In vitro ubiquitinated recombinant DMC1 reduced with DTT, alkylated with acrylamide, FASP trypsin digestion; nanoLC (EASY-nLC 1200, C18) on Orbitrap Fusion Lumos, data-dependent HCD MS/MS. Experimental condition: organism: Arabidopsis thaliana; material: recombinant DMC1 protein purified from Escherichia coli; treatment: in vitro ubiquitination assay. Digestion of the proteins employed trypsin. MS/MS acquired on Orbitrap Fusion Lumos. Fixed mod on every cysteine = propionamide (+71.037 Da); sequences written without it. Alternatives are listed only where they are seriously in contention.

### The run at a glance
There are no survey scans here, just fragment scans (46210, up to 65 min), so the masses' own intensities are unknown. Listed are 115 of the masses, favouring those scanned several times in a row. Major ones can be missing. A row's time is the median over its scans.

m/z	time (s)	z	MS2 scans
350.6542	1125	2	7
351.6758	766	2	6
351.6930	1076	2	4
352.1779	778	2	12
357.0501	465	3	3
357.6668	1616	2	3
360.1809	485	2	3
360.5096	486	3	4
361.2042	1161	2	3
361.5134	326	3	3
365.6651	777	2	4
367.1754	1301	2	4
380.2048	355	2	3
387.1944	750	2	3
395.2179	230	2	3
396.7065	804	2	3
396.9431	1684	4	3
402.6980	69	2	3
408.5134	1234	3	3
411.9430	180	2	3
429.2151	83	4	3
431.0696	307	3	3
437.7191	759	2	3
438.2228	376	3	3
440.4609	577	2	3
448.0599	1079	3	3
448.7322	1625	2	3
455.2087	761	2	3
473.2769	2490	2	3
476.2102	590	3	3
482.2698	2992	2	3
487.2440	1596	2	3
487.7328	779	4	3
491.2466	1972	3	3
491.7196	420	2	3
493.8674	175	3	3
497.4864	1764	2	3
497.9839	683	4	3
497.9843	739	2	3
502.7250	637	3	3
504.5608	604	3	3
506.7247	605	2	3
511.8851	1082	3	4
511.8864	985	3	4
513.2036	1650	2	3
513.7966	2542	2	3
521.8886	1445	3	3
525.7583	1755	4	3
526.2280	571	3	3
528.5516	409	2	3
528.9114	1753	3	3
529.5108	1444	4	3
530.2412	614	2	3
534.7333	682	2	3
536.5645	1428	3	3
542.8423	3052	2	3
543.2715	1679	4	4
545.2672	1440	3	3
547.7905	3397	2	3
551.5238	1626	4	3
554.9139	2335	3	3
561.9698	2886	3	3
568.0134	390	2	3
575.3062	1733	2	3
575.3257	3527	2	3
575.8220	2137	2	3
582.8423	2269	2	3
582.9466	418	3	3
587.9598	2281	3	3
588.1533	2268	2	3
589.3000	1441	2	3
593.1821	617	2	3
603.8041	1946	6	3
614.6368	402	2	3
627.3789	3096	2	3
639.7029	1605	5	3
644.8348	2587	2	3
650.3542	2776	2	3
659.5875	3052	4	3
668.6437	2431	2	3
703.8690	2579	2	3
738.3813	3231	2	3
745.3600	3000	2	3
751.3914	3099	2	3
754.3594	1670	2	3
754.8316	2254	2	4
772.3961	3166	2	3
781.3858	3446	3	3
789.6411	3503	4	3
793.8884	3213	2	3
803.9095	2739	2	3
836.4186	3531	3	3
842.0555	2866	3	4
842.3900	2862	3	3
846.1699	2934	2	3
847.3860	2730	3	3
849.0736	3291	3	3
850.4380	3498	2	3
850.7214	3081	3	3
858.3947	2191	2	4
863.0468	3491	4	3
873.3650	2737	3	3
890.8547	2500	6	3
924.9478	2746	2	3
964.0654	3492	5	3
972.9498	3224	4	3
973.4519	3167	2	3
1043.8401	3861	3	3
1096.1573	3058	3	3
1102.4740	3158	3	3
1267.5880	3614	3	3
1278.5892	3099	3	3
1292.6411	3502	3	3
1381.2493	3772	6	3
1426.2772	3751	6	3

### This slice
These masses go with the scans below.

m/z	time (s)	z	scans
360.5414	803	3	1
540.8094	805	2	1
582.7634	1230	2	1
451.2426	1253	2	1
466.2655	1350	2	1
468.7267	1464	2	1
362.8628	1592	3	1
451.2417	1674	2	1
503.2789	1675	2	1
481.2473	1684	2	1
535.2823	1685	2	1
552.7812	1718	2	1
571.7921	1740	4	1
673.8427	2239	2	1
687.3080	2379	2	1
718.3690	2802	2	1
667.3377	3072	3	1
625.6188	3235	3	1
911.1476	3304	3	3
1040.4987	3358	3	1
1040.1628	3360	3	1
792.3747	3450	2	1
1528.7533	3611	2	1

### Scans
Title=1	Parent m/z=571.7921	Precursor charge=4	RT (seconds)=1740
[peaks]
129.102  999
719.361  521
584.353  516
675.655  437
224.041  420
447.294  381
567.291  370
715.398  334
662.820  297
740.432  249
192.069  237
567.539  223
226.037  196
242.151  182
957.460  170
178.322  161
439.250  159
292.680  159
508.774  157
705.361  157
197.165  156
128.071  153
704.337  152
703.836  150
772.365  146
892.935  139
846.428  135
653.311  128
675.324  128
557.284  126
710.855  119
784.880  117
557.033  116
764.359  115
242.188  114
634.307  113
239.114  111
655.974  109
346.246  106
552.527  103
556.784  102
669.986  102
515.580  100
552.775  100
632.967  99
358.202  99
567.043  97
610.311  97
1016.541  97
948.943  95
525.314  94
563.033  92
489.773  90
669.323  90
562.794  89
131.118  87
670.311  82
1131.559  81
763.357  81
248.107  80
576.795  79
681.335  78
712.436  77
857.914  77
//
Proposed peptide: none found

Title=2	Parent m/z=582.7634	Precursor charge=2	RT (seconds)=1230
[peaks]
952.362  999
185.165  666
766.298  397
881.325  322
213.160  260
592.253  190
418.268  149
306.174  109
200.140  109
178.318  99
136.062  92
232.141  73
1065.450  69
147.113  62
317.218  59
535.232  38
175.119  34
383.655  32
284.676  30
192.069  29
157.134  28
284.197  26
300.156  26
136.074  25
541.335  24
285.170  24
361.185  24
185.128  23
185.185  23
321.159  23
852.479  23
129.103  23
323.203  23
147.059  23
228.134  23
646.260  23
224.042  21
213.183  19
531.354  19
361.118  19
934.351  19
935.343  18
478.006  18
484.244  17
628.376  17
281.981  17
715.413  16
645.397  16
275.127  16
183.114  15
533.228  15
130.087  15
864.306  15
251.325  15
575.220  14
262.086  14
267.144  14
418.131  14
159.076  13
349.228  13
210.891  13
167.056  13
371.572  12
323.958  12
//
Proposed peptide: VIADCGCEGR
How sure: near certain
Interpreted peaks: 175.12 is y(1), 232.14 is y(2), 361.19 is y(3), 535.23 is y(4), 592.25 is y(5), 766.30 is y(6), 383.66 is y(6)²⁺, 881.33 is y(7), 952.36 is y(8), 1065.45 is y(9), 533.23 is y(9)²⁺, 213.16 is b(2), 284.20 is b(3), 575.22 is y(5)-NH3, 864.31 is y(7)-NH3, 934.35 is y(8)-H2O, 935.34 is y(8)-NH3, 185.17 is a(2), 157.13 is internal IA-CO, 185.13 is internal IA, 300.16 is internal IAD, 361.12 is internal ADC

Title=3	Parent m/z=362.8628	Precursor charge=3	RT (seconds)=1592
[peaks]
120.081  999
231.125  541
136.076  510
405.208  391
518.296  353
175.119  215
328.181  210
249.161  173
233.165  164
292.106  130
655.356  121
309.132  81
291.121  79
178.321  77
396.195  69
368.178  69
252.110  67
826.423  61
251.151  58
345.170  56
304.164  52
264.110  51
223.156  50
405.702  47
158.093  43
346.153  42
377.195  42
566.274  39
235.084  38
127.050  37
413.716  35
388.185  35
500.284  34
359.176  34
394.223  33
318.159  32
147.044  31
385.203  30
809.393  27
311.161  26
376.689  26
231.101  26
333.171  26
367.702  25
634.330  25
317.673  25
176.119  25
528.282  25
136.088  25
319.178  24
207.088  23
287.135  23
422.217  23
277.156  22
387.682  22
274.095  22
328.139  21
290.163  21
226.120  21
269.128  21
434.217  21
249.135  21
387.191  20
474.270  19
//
Proposed peptide: FIGNHLTER
How sure: near certain
Interpreted peaks: 175.12 is y(1), 304.16 is y(2), 405.21 is y(3), 518.30 is y(4), 655.36 is y(5), 328.18 is y(5)²⁺, 385.20 is y(6)²⁺, 826.42 is y(7), 413.72 is y(7)²⁺, 158.09 is y(1)-NH3, 287.14 is y(2)-NH3, 388.19 is y(3)-NH3, 500.28 is y(4)-H2O, 319.18 is y(5)-H2O²⁺, 376.69 is y(6)-NH3²⁺, 809.39 is y(7)-NH3, 333.17 is b(6)-NH3²⁺, 233.17 is a(2), 223.16 is internal HL-CO, 251.15 is internal HL, 252.11 is internal NH, 309.13 is internal GNH, 422.22 is internal IGNH, 120.08 is imm F

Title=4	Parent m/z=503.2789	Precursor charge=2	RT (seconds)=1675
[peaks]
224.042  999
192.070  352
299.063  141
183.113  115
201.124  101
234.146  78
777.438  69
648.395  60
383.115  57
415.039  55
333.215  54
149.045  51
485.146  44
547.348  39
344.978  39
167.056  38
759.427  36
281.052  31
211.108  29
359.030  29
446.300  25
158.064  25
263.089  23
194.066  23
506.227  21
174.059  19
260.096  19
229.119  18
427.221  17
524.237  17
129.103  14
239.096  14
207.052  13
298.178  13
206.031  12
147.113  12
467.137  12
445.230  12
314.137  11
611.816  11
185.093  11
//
Proposed peptide: EVETTLVSK
How sure: near certain
Interpreted peaks: 147.11 is y(1), 234.15 is y(2), 333.22 is y(3), 446.30 is y(4), 547.35 is y(5), 648.40 is y(6), 777.44 is y(7), 229.12 is b(2), 129.10 is y(1)-H2O, 759.43 is y(7)-H2O, 211.11 is b(2)-H2O, 201.12 is a(2)

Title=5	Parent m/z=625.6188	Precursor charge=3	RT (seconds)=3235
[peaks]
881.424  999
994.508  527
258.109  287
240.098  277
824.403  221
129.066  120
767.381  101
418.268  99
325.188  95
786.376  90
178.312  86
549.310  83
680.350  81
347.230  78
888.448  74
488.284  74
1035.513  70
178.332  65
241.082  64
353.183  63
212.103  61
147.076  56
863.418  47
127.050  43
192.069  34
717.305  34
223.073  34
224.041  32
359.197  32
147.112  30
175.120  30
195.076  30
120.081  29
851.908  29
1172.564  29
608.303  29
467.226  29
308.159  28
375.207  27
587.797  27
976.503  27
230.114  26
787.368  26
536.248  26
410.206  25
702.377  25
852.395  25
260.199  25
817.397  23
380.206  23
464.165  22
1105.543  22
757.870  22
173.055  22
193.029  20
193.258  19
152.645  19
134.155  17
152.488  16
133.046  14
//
Proposed peptide: GDMGDVQHFADDVIAQ(deam)R
How sure: very likely
Interpreted peaks: 175.12 is y(1), 488.28 is y(4), 702.38 is y(6), 817.40 is y(7), 888.45 is y(8), 1035.51 is y(9), 1172.56 is y(10), 757.87 is y(13)²⁺, 786.38 is y(14)²⁺, 851.91 is y(15)²⁺, 173.06 is b(2), 120.08 is imm F

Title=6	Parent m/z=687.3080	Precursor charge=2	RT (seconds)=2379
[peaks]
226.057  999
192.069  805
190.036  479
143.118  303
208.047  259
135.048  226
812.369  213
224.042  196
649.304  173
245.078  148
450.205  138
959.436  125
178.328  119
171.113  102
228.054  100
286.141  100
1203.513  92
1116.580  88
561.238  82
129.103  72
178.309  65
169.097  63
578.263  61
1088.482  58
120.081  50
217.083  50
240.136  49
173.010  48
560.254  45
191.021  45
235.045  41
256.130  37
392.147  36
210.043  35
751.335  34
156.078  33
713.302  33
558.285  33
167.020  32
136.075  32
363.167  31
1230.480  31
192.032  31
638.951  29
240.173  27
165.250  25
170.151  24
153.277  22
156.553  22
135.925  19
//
Proposed peptide: GIDEFYAQCEK
How sure: near certain
Interpreted peaks: 450.21 is y(3), 578.26 is y(4), 649.30 is y(5), 812.37 is y(6), 959.44 is y(7), 1088.48 is y(8), 1203.51 is y(9), 171.11 is b(2), 286.14 is b(3), 129.10 is y(1)-H2O, 560.25 is y(4)-H2O, 561.24 is y(4)-NH3, 143.12 is a(2), 363.17 is internal YAQ, 392.15 is internal DEF, 120.08 is imm F, 136.08 is imm Y

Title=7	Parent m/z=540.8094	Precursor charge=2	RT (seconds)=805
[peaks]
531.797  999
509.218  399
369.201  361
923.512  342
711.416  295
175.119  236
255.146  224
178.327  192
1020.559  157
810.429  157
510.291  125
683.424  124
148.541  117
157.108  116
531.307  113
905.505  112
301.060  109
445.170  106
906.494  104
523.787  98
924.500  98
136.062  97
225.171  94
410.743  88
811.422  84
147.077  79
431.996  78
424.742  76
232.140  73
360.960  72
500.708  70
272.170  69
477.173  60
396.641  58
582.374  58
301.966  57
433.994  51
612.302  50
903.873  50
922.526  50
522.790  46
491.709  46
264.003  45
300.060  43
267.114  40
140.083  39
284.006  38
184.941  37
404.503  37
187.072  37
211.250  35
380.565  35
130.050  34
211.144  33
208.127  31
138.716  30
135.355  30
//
Proposed peptide: RLVVNEHGR selected as M+1
How sure: near certain
Interpreted peaks: 175.12 is y(1), 232.14 is y(2), 369.20 is y(3), 810.43 is y(7), 923.51 is y(8), 582.37 is b(5), 711.42 is b(6), 424.74 is b(7)²⁺, 905.51 is b(8), 157.11 is y(1)-H2O, 906.49 is y(8)-NH3, 683.42 is a(6), 531.31 is precursor-H2O²⁺, 531.80 is precursor-NH3²⁺

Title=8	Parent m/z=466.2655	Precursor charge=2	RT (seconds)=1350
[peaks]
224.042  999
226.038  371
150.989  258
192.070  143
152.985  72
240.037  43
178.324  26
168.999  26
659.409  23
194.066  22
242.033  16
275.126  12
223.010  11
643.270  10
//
Proposed peptide: QQLNSLTK
How sure: toss-up
Interpreted peaks: none made

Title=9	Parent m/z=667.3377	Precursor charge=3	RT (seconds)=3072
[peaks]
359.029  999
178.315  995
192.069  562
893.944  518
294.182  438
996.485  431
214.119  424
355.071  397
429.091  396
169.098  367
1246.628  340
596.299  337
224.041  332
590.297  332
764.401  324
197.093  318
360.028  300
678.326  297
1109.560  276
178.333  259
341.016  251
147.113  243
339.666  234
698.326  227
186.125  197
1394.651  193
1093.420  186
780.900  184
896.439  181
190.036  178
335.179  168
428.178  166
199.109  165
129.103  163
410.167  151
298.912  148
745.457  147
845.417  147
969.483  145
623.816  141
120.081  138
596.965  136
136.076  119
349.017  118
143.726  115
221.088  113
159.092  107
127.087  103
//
Proposed peptide: VNPENSIHLTMAGNEVFK
How sure: near certain
Interpreted peaks: 147.11 is y(1), 294.18 is y(2), 764.40 is y(7), 996.49 is y(9), 1109.56 is y(10), 1246.63 is y(11), 623.82 is y(11)²⁺, 780.90 is y(14)²⁺, 845.42 is y(15)²⁺, 893.94 is y(16)²⁺, 596.30 is y(16)³⁺, 214.12 is b(2), 129.10 is y(1)-H2O, 197.09 is b(2)-NH3, 186.13 is a(2), 428.18 is internal PENS, 678.33 is internal PENSIH, 120.08 is imm F

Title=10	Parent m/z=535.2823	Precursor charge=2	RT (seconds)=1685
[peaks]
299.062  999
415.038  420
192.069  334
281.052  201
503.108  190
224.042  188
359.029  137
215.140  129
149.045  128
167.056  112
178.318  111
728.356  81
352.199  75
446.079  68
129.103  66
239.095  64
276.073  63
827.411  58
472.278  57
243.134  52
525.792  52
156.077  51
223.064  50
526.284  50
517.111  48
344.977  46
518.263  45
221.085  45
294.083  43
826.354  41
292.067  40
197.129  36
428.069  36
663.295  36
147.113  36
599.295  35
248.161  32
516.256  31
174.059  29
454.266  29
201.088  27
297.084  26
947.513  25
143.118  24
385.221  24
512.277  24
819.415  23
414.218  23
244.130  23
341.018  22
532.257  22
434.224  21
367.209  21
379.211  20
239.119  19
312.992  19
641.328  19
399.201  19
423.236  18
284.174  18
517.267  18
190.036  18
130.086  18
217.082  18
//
Proposed peptide: EIVSELDKH
How sure: very likely
Interpreted peaks: 156.08 is y(1), 284.17 is y(2), 399.20 is y(3), 512.28 is y(4), 641.33 is y(5), 728.36 is y(6), 414.22 is y(7)²⁺, 243.13 is b(2), 215.14 is a(2), 526.28 is precursor-H2O²⁺

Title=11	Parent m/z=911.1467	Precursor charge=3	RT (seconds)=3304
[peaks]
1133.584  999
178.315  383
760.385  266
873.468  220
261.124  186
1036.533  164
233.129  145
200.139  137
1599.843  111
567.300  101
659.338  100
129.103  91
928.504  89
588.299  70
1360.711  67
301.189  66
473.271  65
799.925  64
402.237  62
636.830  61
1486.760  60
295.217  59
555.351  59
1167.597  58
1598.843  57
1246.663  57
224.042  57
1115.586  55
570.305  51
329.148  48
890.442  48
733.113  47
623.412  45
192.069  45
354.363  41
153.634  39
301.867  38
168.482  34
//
Proposed peptide: AKIELSSAQQTDVNLPYITADATGPK
How sure: near certain
Interpreted peaks: 301.19 is y(3), 402.24 is y(4), 473.27 is y(5), 588.30 is y(6), 659.34 is y(7), 760.39 is y(8), 873.47 is y(9), 1036.53 is y(10), 1133.58 is y(11), 567.30 is y(11)²⁺, 1246.66 is y(12), 1360.71 is y(13), 200.14 is b(2), 555.35 is b(5), 928.50 is b(9), 636.83 is b(12)²⁺, 1598.84 is b(15), 799.93 is b(15)²⁺, 129.10 is y(1)-H2O, 1115.59 is y(11)-H2O, 295.22 is b(3)-H2O, 570.31 is b(11)-H2O²⁺, 233.13 is internal PY-CO, 261.12 is internal PY, 329.15 is internal DVN

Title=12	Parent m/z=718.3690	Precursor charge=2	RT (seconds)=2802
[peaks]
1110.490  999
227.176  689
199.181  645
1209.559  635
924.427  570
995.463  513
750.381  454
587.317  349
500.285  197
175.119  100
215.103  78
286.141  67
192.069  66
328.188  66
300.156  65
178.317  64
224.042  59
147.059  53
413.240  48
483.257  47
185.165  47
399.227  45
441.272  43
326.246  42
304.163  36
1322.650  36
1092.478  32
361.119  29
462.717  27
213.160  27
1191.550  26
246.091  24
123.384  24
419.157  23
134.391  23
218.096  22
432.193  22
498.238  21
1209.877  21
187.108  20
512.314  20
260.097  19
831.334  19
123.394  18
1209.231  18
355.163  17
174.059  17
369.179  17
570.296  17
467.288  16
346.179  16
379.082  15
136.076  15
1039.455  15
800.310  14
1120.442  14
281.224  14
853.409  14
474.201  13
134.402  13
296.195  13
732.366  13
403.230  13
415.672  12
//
Proposed peptide: LLVDACYSPVER
How sure: near certain
Interpreted peaks: 175.12 is y(1), 304.16 is y(2), 403.23 is y(3), 500.29 is y(4), 587.32 is y(5), 750.38 is y(6), 924.43 is y(7), 462.72 is y(7)²⁺, 995.46 is y(8), 498.24 is y(8)²⁺, 1110.49 is y(9), 1209.56 is y(10), 1322.65 is y(11), 227.18 is b(2), 326.25 is b(3), 441.27 is b(4), 512.31 is b(5), 483.26 is y(4)-NH3, 570.30 is y(5)-NH3, 732.37 is y(6)-H2O, 1092.48 is y(9)-H2O, 1191.55 is y(10)-H2O, 199.18 is a(2), 185.17 is internal LV-CO, 187.11 is internal VD-CO, 213.16 is internal LV, 215.10 is internal VD, 218.10 is internal AC-CO, 246.09 is internal AC, 286.14 is internal VDA, 328.19 is internal LVD, 361.12 is internal DAC, 399.23 is internal LVDA, 136.08 is imm Y

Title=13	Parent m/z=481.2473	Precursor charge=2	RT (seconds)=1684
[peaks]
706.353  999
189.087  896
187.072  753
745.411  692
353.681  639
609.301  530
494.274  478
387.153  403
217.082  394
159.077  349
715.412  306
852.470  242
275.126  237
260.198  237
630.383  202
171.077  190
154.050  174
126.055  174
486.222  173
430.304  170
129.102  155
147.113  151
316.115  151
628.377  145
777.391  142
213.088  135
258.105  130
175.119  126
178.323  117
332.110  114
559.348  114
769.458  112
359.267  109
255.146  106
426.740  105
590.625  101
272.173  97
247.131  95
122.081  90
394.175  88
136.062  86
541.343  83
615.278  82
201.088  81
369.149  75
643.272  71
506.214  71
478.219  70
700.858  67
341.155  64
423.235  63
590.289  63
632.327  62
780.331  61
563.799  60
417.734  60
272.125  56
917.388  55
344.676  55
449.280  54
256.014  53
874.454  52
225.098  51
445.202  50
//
Proposed peptide: SEDAEAVLK
How sure: near certain
Interpreted peaks: 147.11 is y(1), 260.20 is y(2), 359.27 is y(3), 430.30 is y(4), 559.35 is y(5), 630.38 is y(6), 745.41 is y(7), 874.45 is y(8), 217.08 is b(2), 332.11 is b(3), 129.10 is y(1)-H2O, 189.09 is a(2), 272.13 is internal AEA, 316.12 is internal EDA, 387.15 is internal DAEA
Probable co-eluting peptide: DAAPDATFR/2 at m/z 482.23, with 175.12 is y(1), 187.07 is b(2), 423.24 is y(3), 494.27 is y(4), 609.30 is y(5), 706.35 is y(6), 777.39 is y(7)

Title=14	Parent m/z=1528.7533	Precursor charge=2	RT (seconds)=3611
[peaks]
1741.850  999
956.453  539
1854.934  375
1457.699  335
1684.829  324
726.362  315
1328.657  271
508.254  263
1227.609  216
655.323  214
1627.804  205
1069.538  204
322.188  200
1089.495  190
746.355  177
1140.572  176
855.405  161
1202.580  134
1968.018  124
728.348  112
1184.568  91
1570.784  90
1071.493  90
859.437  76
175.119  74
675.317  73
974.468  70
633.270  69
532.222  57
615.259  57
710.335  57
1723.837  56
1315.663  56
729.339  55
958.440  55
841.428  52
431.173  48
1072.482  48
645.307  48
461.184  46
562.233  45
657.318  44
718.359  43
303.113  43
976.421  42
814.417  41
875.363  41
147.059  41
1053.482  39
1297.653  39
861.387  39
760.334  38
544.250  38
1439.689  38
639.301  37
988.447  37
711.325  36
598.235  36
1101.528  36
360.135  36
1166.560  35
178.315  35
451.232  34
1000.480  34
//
Proposed peptide: ITTGCQALDDLLGGGIETSAITEAFGEFR
How sure: near certain
Interpreted peaks: 175.12 is y(1), 322.19 is y(2), 451.23 is y(3), 508.25 is y(4), 655.32 is y(5), 726.36 is y(6), 855.41 is y(7), 956.45 is y(8), 1069.54 is y(9), 1140.57 is y(10), 1227.61 is y(11), 1328.66 is y(12), 1457.70 is y(13), 1570.78 is y(14), 1627.80 is y(15), 1684.83 is y(16), 1741.85 is y(17), 1854.93 is y(18), 1968.02 is y(19), 675.32 is b(6), 746.36 is b(7), 859.44 is b(8), 974.47 is b(9), 1089.50 is b(10), 1202.58 is b(11), 1315.66 is b(12), 1439.69 is y(13)-H2O, 1723.84 is y(17)-H2O, 728.35 is b(7)-H2O, 841.43 is b(8)-H2O, 1071.49 is b(10)-H2O, 1184.57 is b(11)-H2O, 1297.65 is b(12)-H2O, 718.36 is a(7), 303.11 is internal CQ, 360.14 is internal GCQ, 431.17 is internal GCQA, 461.18 is internal TGCQ

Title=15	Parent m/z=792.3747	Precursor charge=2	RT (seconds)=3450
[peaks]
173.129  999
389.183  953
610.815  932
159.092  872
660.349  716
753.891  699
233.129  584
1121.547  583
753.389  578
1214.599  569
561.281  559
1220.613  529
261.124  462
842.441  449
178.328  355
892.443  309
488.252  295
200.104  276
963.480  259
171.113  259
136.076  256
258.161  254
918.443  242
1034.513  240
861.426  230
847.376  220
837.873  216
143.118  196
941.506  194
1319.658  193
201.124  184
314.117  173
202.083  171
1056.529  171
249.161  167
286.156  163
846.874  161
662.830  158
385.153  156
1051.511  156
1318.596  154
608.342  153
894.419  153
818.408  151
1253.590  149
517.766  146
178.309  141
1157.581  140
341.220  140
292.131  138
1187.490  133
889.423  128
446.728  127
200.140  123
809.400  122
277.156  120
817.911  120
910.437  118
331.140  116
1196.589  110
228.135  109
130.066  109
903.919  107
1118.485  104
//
Proposed peptide: no peptide assigned
Part of the spectrum fits: GLAQGTDVSFGSFGLK/2 at m/z 792.41, with 171.11 is b(2), 608.34 is y(6), 842.44 is y(8), 941.51 is y(9), 1157.58 is y(11), 1214.60 is y(12)

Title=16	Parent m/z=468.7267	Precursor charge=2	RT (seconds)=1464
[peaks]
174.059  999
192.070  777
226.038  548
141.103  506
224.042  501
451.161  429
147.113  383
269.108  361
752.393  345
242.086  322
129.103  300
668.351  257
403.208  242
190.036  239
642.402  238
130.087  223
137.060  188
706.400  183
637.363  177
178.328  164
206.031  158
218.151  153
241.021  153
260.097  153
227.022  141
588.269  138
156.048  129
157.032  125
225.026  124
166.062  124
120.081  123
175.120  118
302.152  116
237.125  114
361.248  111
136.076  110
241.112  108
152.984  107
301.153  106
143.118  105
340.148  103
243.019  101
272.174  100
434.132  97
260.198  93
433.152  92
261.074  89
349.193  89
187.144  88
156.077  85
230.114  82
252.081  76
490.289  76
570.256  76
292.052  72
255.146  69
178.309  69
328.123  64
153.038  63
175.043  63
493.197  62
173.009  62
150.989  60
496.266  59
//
Proposed peptide: MHATFMAK
How sure: near certain
Interpreted peaks: 147.11 is y(1), 218.15 is y(2), 349.19 is y(3), 496.27 is y(4), 668.35 is y(6), 403.21 is y(7)²⁺, 269.11 is b(2), 340.15 is b(3), 588.27 is b(5), 129.10 is y(1)-H2O, 130.09 is y(1)-NH3, 570.26 is b(5)-H2O, 241.11 is a(2), 120.08 is imm F

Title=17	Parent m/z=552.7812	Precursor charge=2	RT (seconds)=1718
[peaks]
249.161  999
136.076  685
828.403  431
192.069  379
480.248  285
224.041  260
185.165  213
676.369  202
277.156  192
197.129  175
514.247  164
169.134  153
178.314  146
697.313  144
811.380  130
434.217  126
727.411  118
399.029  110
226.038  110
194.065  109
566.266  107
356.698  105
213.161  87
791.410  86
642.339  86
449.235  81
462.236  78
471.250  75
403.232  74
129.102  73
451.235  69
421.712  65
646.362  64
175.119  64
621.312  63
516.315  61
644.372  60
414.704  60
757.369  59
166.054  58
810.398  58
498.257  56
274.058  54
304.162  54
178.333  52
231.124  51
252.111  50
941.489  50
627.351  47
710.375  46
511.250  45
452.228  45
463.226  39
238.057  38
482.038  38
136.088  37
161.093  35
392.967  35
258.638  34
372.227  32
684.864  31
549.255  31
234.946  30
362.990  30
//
Proposed peptide: YIADKHNML
How sure: near certain
Interpreted peaks: 514.25 is y(4), 642.34 is y(5), 757.37 is y(6), 828.40 is y(7), 414.70 is y(7)²⁺, 941.49 is y(8), 471.25 is y(8)²⁺, 277.16 is b(2), 463.23 is b(4), 421.71 is b(7)²⁺, 810.40 is y(7)-H2O, 811.38 is y(7)-NH3, 462.24 is y(8)-H2O²⁺, 710.38 is b(6)-H2O, 249.16 is a(2), 252.11 is internal HN, 452.23 is internal ADKH, 511.25 is internal KHNM, 136.08 is imm Y

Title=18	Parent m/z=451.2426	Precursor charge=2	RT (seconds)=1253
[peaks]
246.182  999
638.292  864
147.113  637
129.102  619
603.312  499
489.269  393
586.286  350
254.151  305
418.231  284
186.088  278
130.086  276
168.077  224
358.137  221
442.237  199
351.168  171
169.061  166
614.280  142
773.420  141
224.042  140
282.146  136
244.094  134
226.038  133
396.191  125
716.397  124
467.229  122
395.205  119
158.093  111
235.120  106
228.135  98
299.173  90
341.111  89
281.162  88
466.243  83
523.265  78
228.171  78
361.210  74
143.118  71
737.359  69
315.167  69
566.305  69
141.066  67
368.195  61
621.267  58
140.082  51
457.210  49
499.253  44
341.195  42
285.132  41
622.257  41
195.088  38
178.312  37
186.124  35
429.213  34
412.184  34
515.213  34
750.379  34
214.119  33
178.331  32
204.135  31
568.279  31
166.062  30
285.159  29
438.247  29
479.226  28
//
Proposed peptide: QGINAGDVK
How sure: near certain
Interpreted peaks: 147.11 is y(1), 246.18 is y(2), 361.21 is y(3), 418.23 is y(4), 489.27 is y(5), 603.31 is y(6), 716.40 is y(7), 773.42 is y(8), 186.09 is b(2), 299.17 is b(3), 129.10 is y(1)-H2O, 130.09 is y(1)-NH3, 228.17 is y(2)-H2O, 586.29 is y(6)-NH3, 168.08 is b(2)-H2O, 169.06 is b(2)-NH3, 281.16 is b(3)-H2O, 282.15 is b(3)-NH3, 395.21 is b(4)-H2O, 396.19 is b(4)-NH3, 466.24 is b(5)-H2O, 467.23 is b(5)-NH3, 523.27 is b(6)-H2O, 638.29 is b(7)-H2O, 737.36 is b(8)-H2O, 158.09 is a(2), 442.24 is precursor-H2O²⁺, 228.14 is internal IN, 244.09 is internal AGD, 285.16 is internal GIN, 358.14 is internal NAGD

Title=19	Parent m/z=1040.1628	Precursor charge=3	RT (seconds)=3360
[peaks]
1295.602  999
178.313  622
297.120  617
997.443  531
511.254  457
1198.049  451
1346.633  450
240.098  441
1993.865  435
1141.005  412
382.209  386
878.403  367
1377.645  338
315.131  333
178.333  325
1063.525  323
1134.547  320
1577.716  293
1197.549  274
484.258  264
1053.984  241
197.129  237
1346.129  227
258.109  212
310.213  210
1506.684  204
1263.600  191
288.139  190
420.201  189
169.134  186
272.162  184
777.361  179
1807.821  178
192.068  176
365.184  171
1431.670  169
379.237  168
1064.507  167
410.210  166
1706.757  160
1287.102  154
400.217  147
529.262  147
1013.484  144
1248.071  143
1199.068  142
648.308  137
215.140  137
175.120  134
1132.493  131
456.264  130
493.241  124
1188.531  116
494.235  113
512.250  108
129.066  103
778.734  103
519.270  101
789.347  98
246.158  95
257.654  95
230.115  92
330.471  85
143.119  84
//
Proposed peptide: EQGLTPVLCIGETEAENEAGKTEEVCAR
How sure: near certain
Interpreted peaks: 175.12 is y(1), 246.16 is y(2), 420.20 is y(3), 519.27 is y(4), 648.31 is y(5), 777.36 is y(6), 878.40 is y(7), 1063.53 is y(9), 1134.55 is y(10), 1263.60 is y(11), 1377.65 is y(12), 1506.68 is y(13), 1577.72 is y(14), 1706.76 is y(15), 1807.82 is y(16), 1993.87 is y(18), 997.44 is y(18)²⁺, 1053.98 is y(19)²⁺, 1141.01 is y(20)²⁺, 1197.55 is y(21)²⁺, 1295.60 is y(23)²⁺, 1346.13 is y(24)²⁺, 258.11 is b(2), 315.13 is b(3), 529.26 is b(5), 1132.49 is y(20)-NH3²⁺, 1188.53 is y(21)-H2O²⁺, 1287.10 is y(23)-NH3²⁺, 240.10 is b(2)-H2O, 297.12 is b(3)-H2O, 410.21 is b(4)-H2O, 511.25 is b(5)-H2O, 230.12 is a(2), 129.07 is internal AG, 169.13 is internal PV-CO, 197.13 is internal PV, 215.14 is internal LT, 272.16 is internal GLT, 288.14 is internal LC, 310.21 is internal PVL, 400.22 is internal QGLT, 484.26 is internal PVLC, 1198.05 is y(21)²⁺ M+1, 1346.63 is y(24)²⁺ M+1

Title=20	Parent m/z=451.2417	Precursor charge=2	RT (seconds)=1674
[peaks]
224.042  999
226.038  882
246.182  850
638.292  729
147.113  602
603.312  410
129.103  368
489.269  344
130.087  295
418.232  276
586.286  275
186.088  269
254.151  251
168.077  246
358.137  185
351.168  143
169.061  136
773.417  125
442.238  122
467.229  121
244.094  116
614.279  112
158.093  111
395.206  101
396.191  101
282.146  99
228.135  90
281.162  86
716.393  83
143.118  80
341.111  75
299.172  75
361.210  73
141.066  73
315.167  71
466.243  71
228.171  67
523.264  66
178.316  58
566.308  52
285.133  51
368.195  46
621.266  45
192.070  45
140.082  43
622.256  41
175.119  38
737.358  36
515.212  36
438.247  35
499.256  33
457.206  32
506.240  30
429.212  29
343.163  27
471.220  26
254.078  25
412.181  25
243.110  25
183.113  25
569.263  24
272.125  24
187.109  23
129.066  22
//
Same precursor as scan 18, but 7 min later. Recurring here: that scan's y(1), y(2), y(3), y(4), y(5), y(6), y(7) and y(8).
Proposed peptide: QGINAGDVK
How sure: near certain
Interpreted peaks: 147.11 is y(1), 246.18 is y(2), 361.21 is y(3), 418.23 is y(4), 489.27 is y(5), 603.31 is y(6), 716.39 is y(7), 773.42 is y(8), 186.09 is b(2), 299.17 is b(3), 129.10 is y(1)-H2O, 130.09 is y(1)-NH3, 228.17 is y(2)-H2O, 586.29 is y(6)-NH3, 168.08 is b(2)-H2O, 169.06 is b(2)-NH3, 281.16 is b(3)-H2O, 282.15 is b(3)-NH3, 395.21 is b(4)-H2O, 396.19 is b(4)-NH3, 466.24 is b(5)-H2O, 467.23 is b(5)-NH3, 523.26 is b(6)-H2O, 638.29 is b(7)-H2O, 737.36 is b(8)-H2O, 158.09 is a(2), 442.24 is precursor-H2O²⁺, 129.07 is internal AG, 228.14 is internal IN, 243.11 is internal NAG, 244.09 is internal AGD, 272.13 is internal GDV, 343.16 is internal AGDV, 358.14 is internal NAGD

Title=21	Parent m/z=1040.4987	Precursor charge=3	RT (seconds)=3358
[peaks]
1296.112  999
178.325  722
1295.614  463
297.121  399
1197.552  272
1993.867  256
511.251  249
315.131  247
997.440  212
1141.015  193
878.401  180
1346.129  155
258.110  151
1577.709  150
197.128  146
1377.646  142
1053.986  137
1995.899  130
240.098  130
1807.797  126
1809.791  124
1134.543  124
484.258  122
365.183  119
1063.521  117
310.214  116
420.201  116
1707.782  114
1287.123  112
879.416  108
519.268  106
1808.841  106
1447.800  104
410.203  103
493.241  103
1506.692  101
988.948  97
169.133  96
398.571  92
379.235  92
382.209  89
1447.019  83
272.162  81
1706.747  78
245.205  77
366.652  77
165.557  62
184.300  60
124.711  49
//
Proposed peptide: EQGLTPVLCIGETEAENEAGKTEEVCAR selected as M+1
How sure: near certain
Interpreted peaks: 420.20 is y(3), 519.27 is y(4), 878.40 is y(7), 1063.52 is y(9), 1134.54 is y(10), 1377.65 is y(12), 1506.69 is y(13), 1577.71 is y(14), 1706.75 is y(15), 1807.80 is y(16), 1993.87 is y(18), 997.44 is y(18)²⁺, 1053.99 is y(19)²⁺, 1141.02 is y(20)²⁺, 1197.55 is y(21)²⁺, 1295.61 is y(23)²⁺, 1346.13 is y(24)²⁺, 258.11 is b(2), 315.13 is b(3), 988.95 is y(18)-NH3²⁺, 240.10 is b(2)-H2O, 297.12 is b(3)-H2O, 410.20 is b(4)-H2O, 511.25 is b(5)-H2O, 169.13 is internal PV-CO, 197.13 is internal PV, 272.16 is internal GLT, 310.21 is internal PVL, 484.26 is internal PVLC, 1296.11 is y(23)²⁺ M+1

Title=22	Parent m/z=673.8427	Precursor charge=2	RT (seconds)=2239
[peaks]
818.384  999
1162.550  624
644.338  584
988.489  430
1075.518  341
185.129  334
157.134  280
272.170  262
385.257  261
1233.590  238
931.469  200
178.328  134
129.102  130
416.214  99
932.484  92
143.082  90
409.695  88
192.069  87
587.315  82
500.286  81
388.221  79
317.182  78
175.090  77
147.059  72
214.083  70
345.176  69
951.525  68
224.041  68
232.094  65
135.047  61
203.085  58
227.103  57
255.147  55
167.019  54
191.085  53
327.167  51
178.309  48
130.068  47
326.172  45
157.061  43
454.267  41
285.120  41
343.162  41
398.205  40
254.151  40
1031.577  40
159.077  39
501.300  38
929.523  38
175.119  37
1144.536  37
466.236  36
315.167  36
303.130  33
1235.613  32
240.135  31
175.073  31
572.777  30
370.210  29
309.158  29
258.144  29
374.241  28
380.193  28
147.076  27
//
Proposed peptide: IASSGLCGSDLPR
How sure: near certain
Interpreted peaks: 175.12 is y(1), 272.17 is y(2), 385.26 is y(3), 500.29 is y(4), 587.32 is y(5), 644.34 is y(6), 818.38 is y(7), 409.70 is y(7)²⁺, 931.47 is y(8), 466.24 is y(8)²⁺, 988.49 is y(9), 1162.55 is y(11), 1233.59 is y(12), 185.13 is b(2), 416.21 is b(5), 1075.52 is b(11), 255.15 is y(2)-NH3, 1144.54 is y(11)-H2O, 572.78 is y(11)-H2O²⁺, 254.15 is b(3)-H2O, 398.21 is b(5)-H2O, 157.13 is a(2), 388.22 is a(5), 147.08 is internal SS-CO, 157.06 is internal SS-H2O, 159.08 is internal AS, 175.07 is internal SS, 214.08 is internal SSG-H2O, 232.09 is internal SSG, 240.14 is internal SGL-H2O, 258.14 is internal SGL, 303.13 is internal ASSG, 326.17 is internal DLP, 345.18 is internal SSGL

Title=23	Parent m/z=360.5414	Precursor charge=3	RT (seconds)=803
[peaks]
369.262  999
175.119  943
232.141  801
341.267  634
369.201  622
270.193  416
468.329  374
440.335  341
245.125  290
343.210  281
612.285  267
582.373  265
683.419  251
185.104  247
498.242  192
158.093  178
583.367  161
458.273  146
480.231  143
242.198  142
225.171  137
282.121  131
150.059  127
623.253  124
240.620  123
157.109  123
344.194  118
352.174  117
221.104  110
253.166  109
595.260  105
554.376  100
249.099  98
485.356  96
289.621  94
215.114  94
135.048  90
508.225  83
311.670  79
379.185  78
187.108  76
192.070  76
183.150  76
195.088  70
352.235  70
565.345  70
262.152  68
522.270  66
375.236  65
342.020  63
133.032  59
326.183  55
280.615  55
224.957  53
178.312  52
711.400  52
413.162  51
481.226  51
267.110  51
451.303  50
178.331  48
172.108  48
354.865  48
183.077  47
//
Proposed peptide: RLVVNEHGR
How sure: near certain
Interpreted peaks: 175.12 is y(1), 232.14 is y(2), 369.20 is y(3), 185.10 is y(3)²⁺, 498.24 is y(4), 612.29 is y(5), 270.19 is b(2), 369.26 is b(3), 468.33 is b(4), 582.37 is b(5), 157.11 is y(1)-H2O, 158.09 is y(1)-NH3, 215.11 is y(2)-NH3, 352.17 is y(3)-NH3, 480.23 is y(4)-H2O, 240.62 is y(4)-H2O²⁺, 595.26 is y(5)-NH3, 253.17 is b(2)-NH3, 352.24 is b(3)-NH3, 451.30 is b(4)-NH3, 565.35 is b(5)-NH3, 242.20 is a(2), 341.27 is a(3), 440.34 is a(4), 554.38 is a(5), 354.87 is precursor-NH3³⁺, 195.09 is internal HG, 249.10 is internal EH-H2O, 267.11 is internal EH

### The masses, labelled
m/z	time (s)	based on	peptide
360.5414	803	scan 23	RLVVNEHGR
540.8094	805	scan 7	RLVVNEHGR selected as M+1
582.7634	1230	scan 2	VIADCGCEGR
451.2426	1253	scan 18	QGINAGDVK
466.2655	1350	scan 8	QQLNSLTK (uncertain)
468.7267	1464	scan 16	MHATFMAK
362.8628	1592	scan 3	FIGNHLTER
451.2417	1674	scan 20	QGINAGDVK
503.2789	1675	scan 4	EVETTLVSK
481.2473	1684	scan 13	SEDAEAVLK
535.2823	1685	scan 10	EIVSELDKH
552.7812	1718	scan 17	YIADKHNML
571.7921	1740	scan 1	unknown
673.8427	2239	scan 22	IASSGLCGSDLPR
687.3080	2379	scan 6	GIDEFYAQCEK
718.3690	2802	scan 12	LLVDACYSPVER
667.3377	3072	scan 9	VNPENSIHLTMAGNEVFK
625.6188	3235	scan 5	GDMGDVQHFADDVIAQ(deam)R
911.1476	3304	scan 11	AKIELSSAQQTDVNLPYITADATGPK
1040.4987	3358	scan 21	EQGLTPVLCIGETEAENEAGKTEEVCAR selected as M+1
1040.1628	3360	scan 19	EQGLTPVLCIGETEAENEAGKTEEVCAR
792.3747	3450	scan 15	unknown
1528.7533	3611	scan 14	ITTGCQALDDLLGGGIETSAITEAFGEFR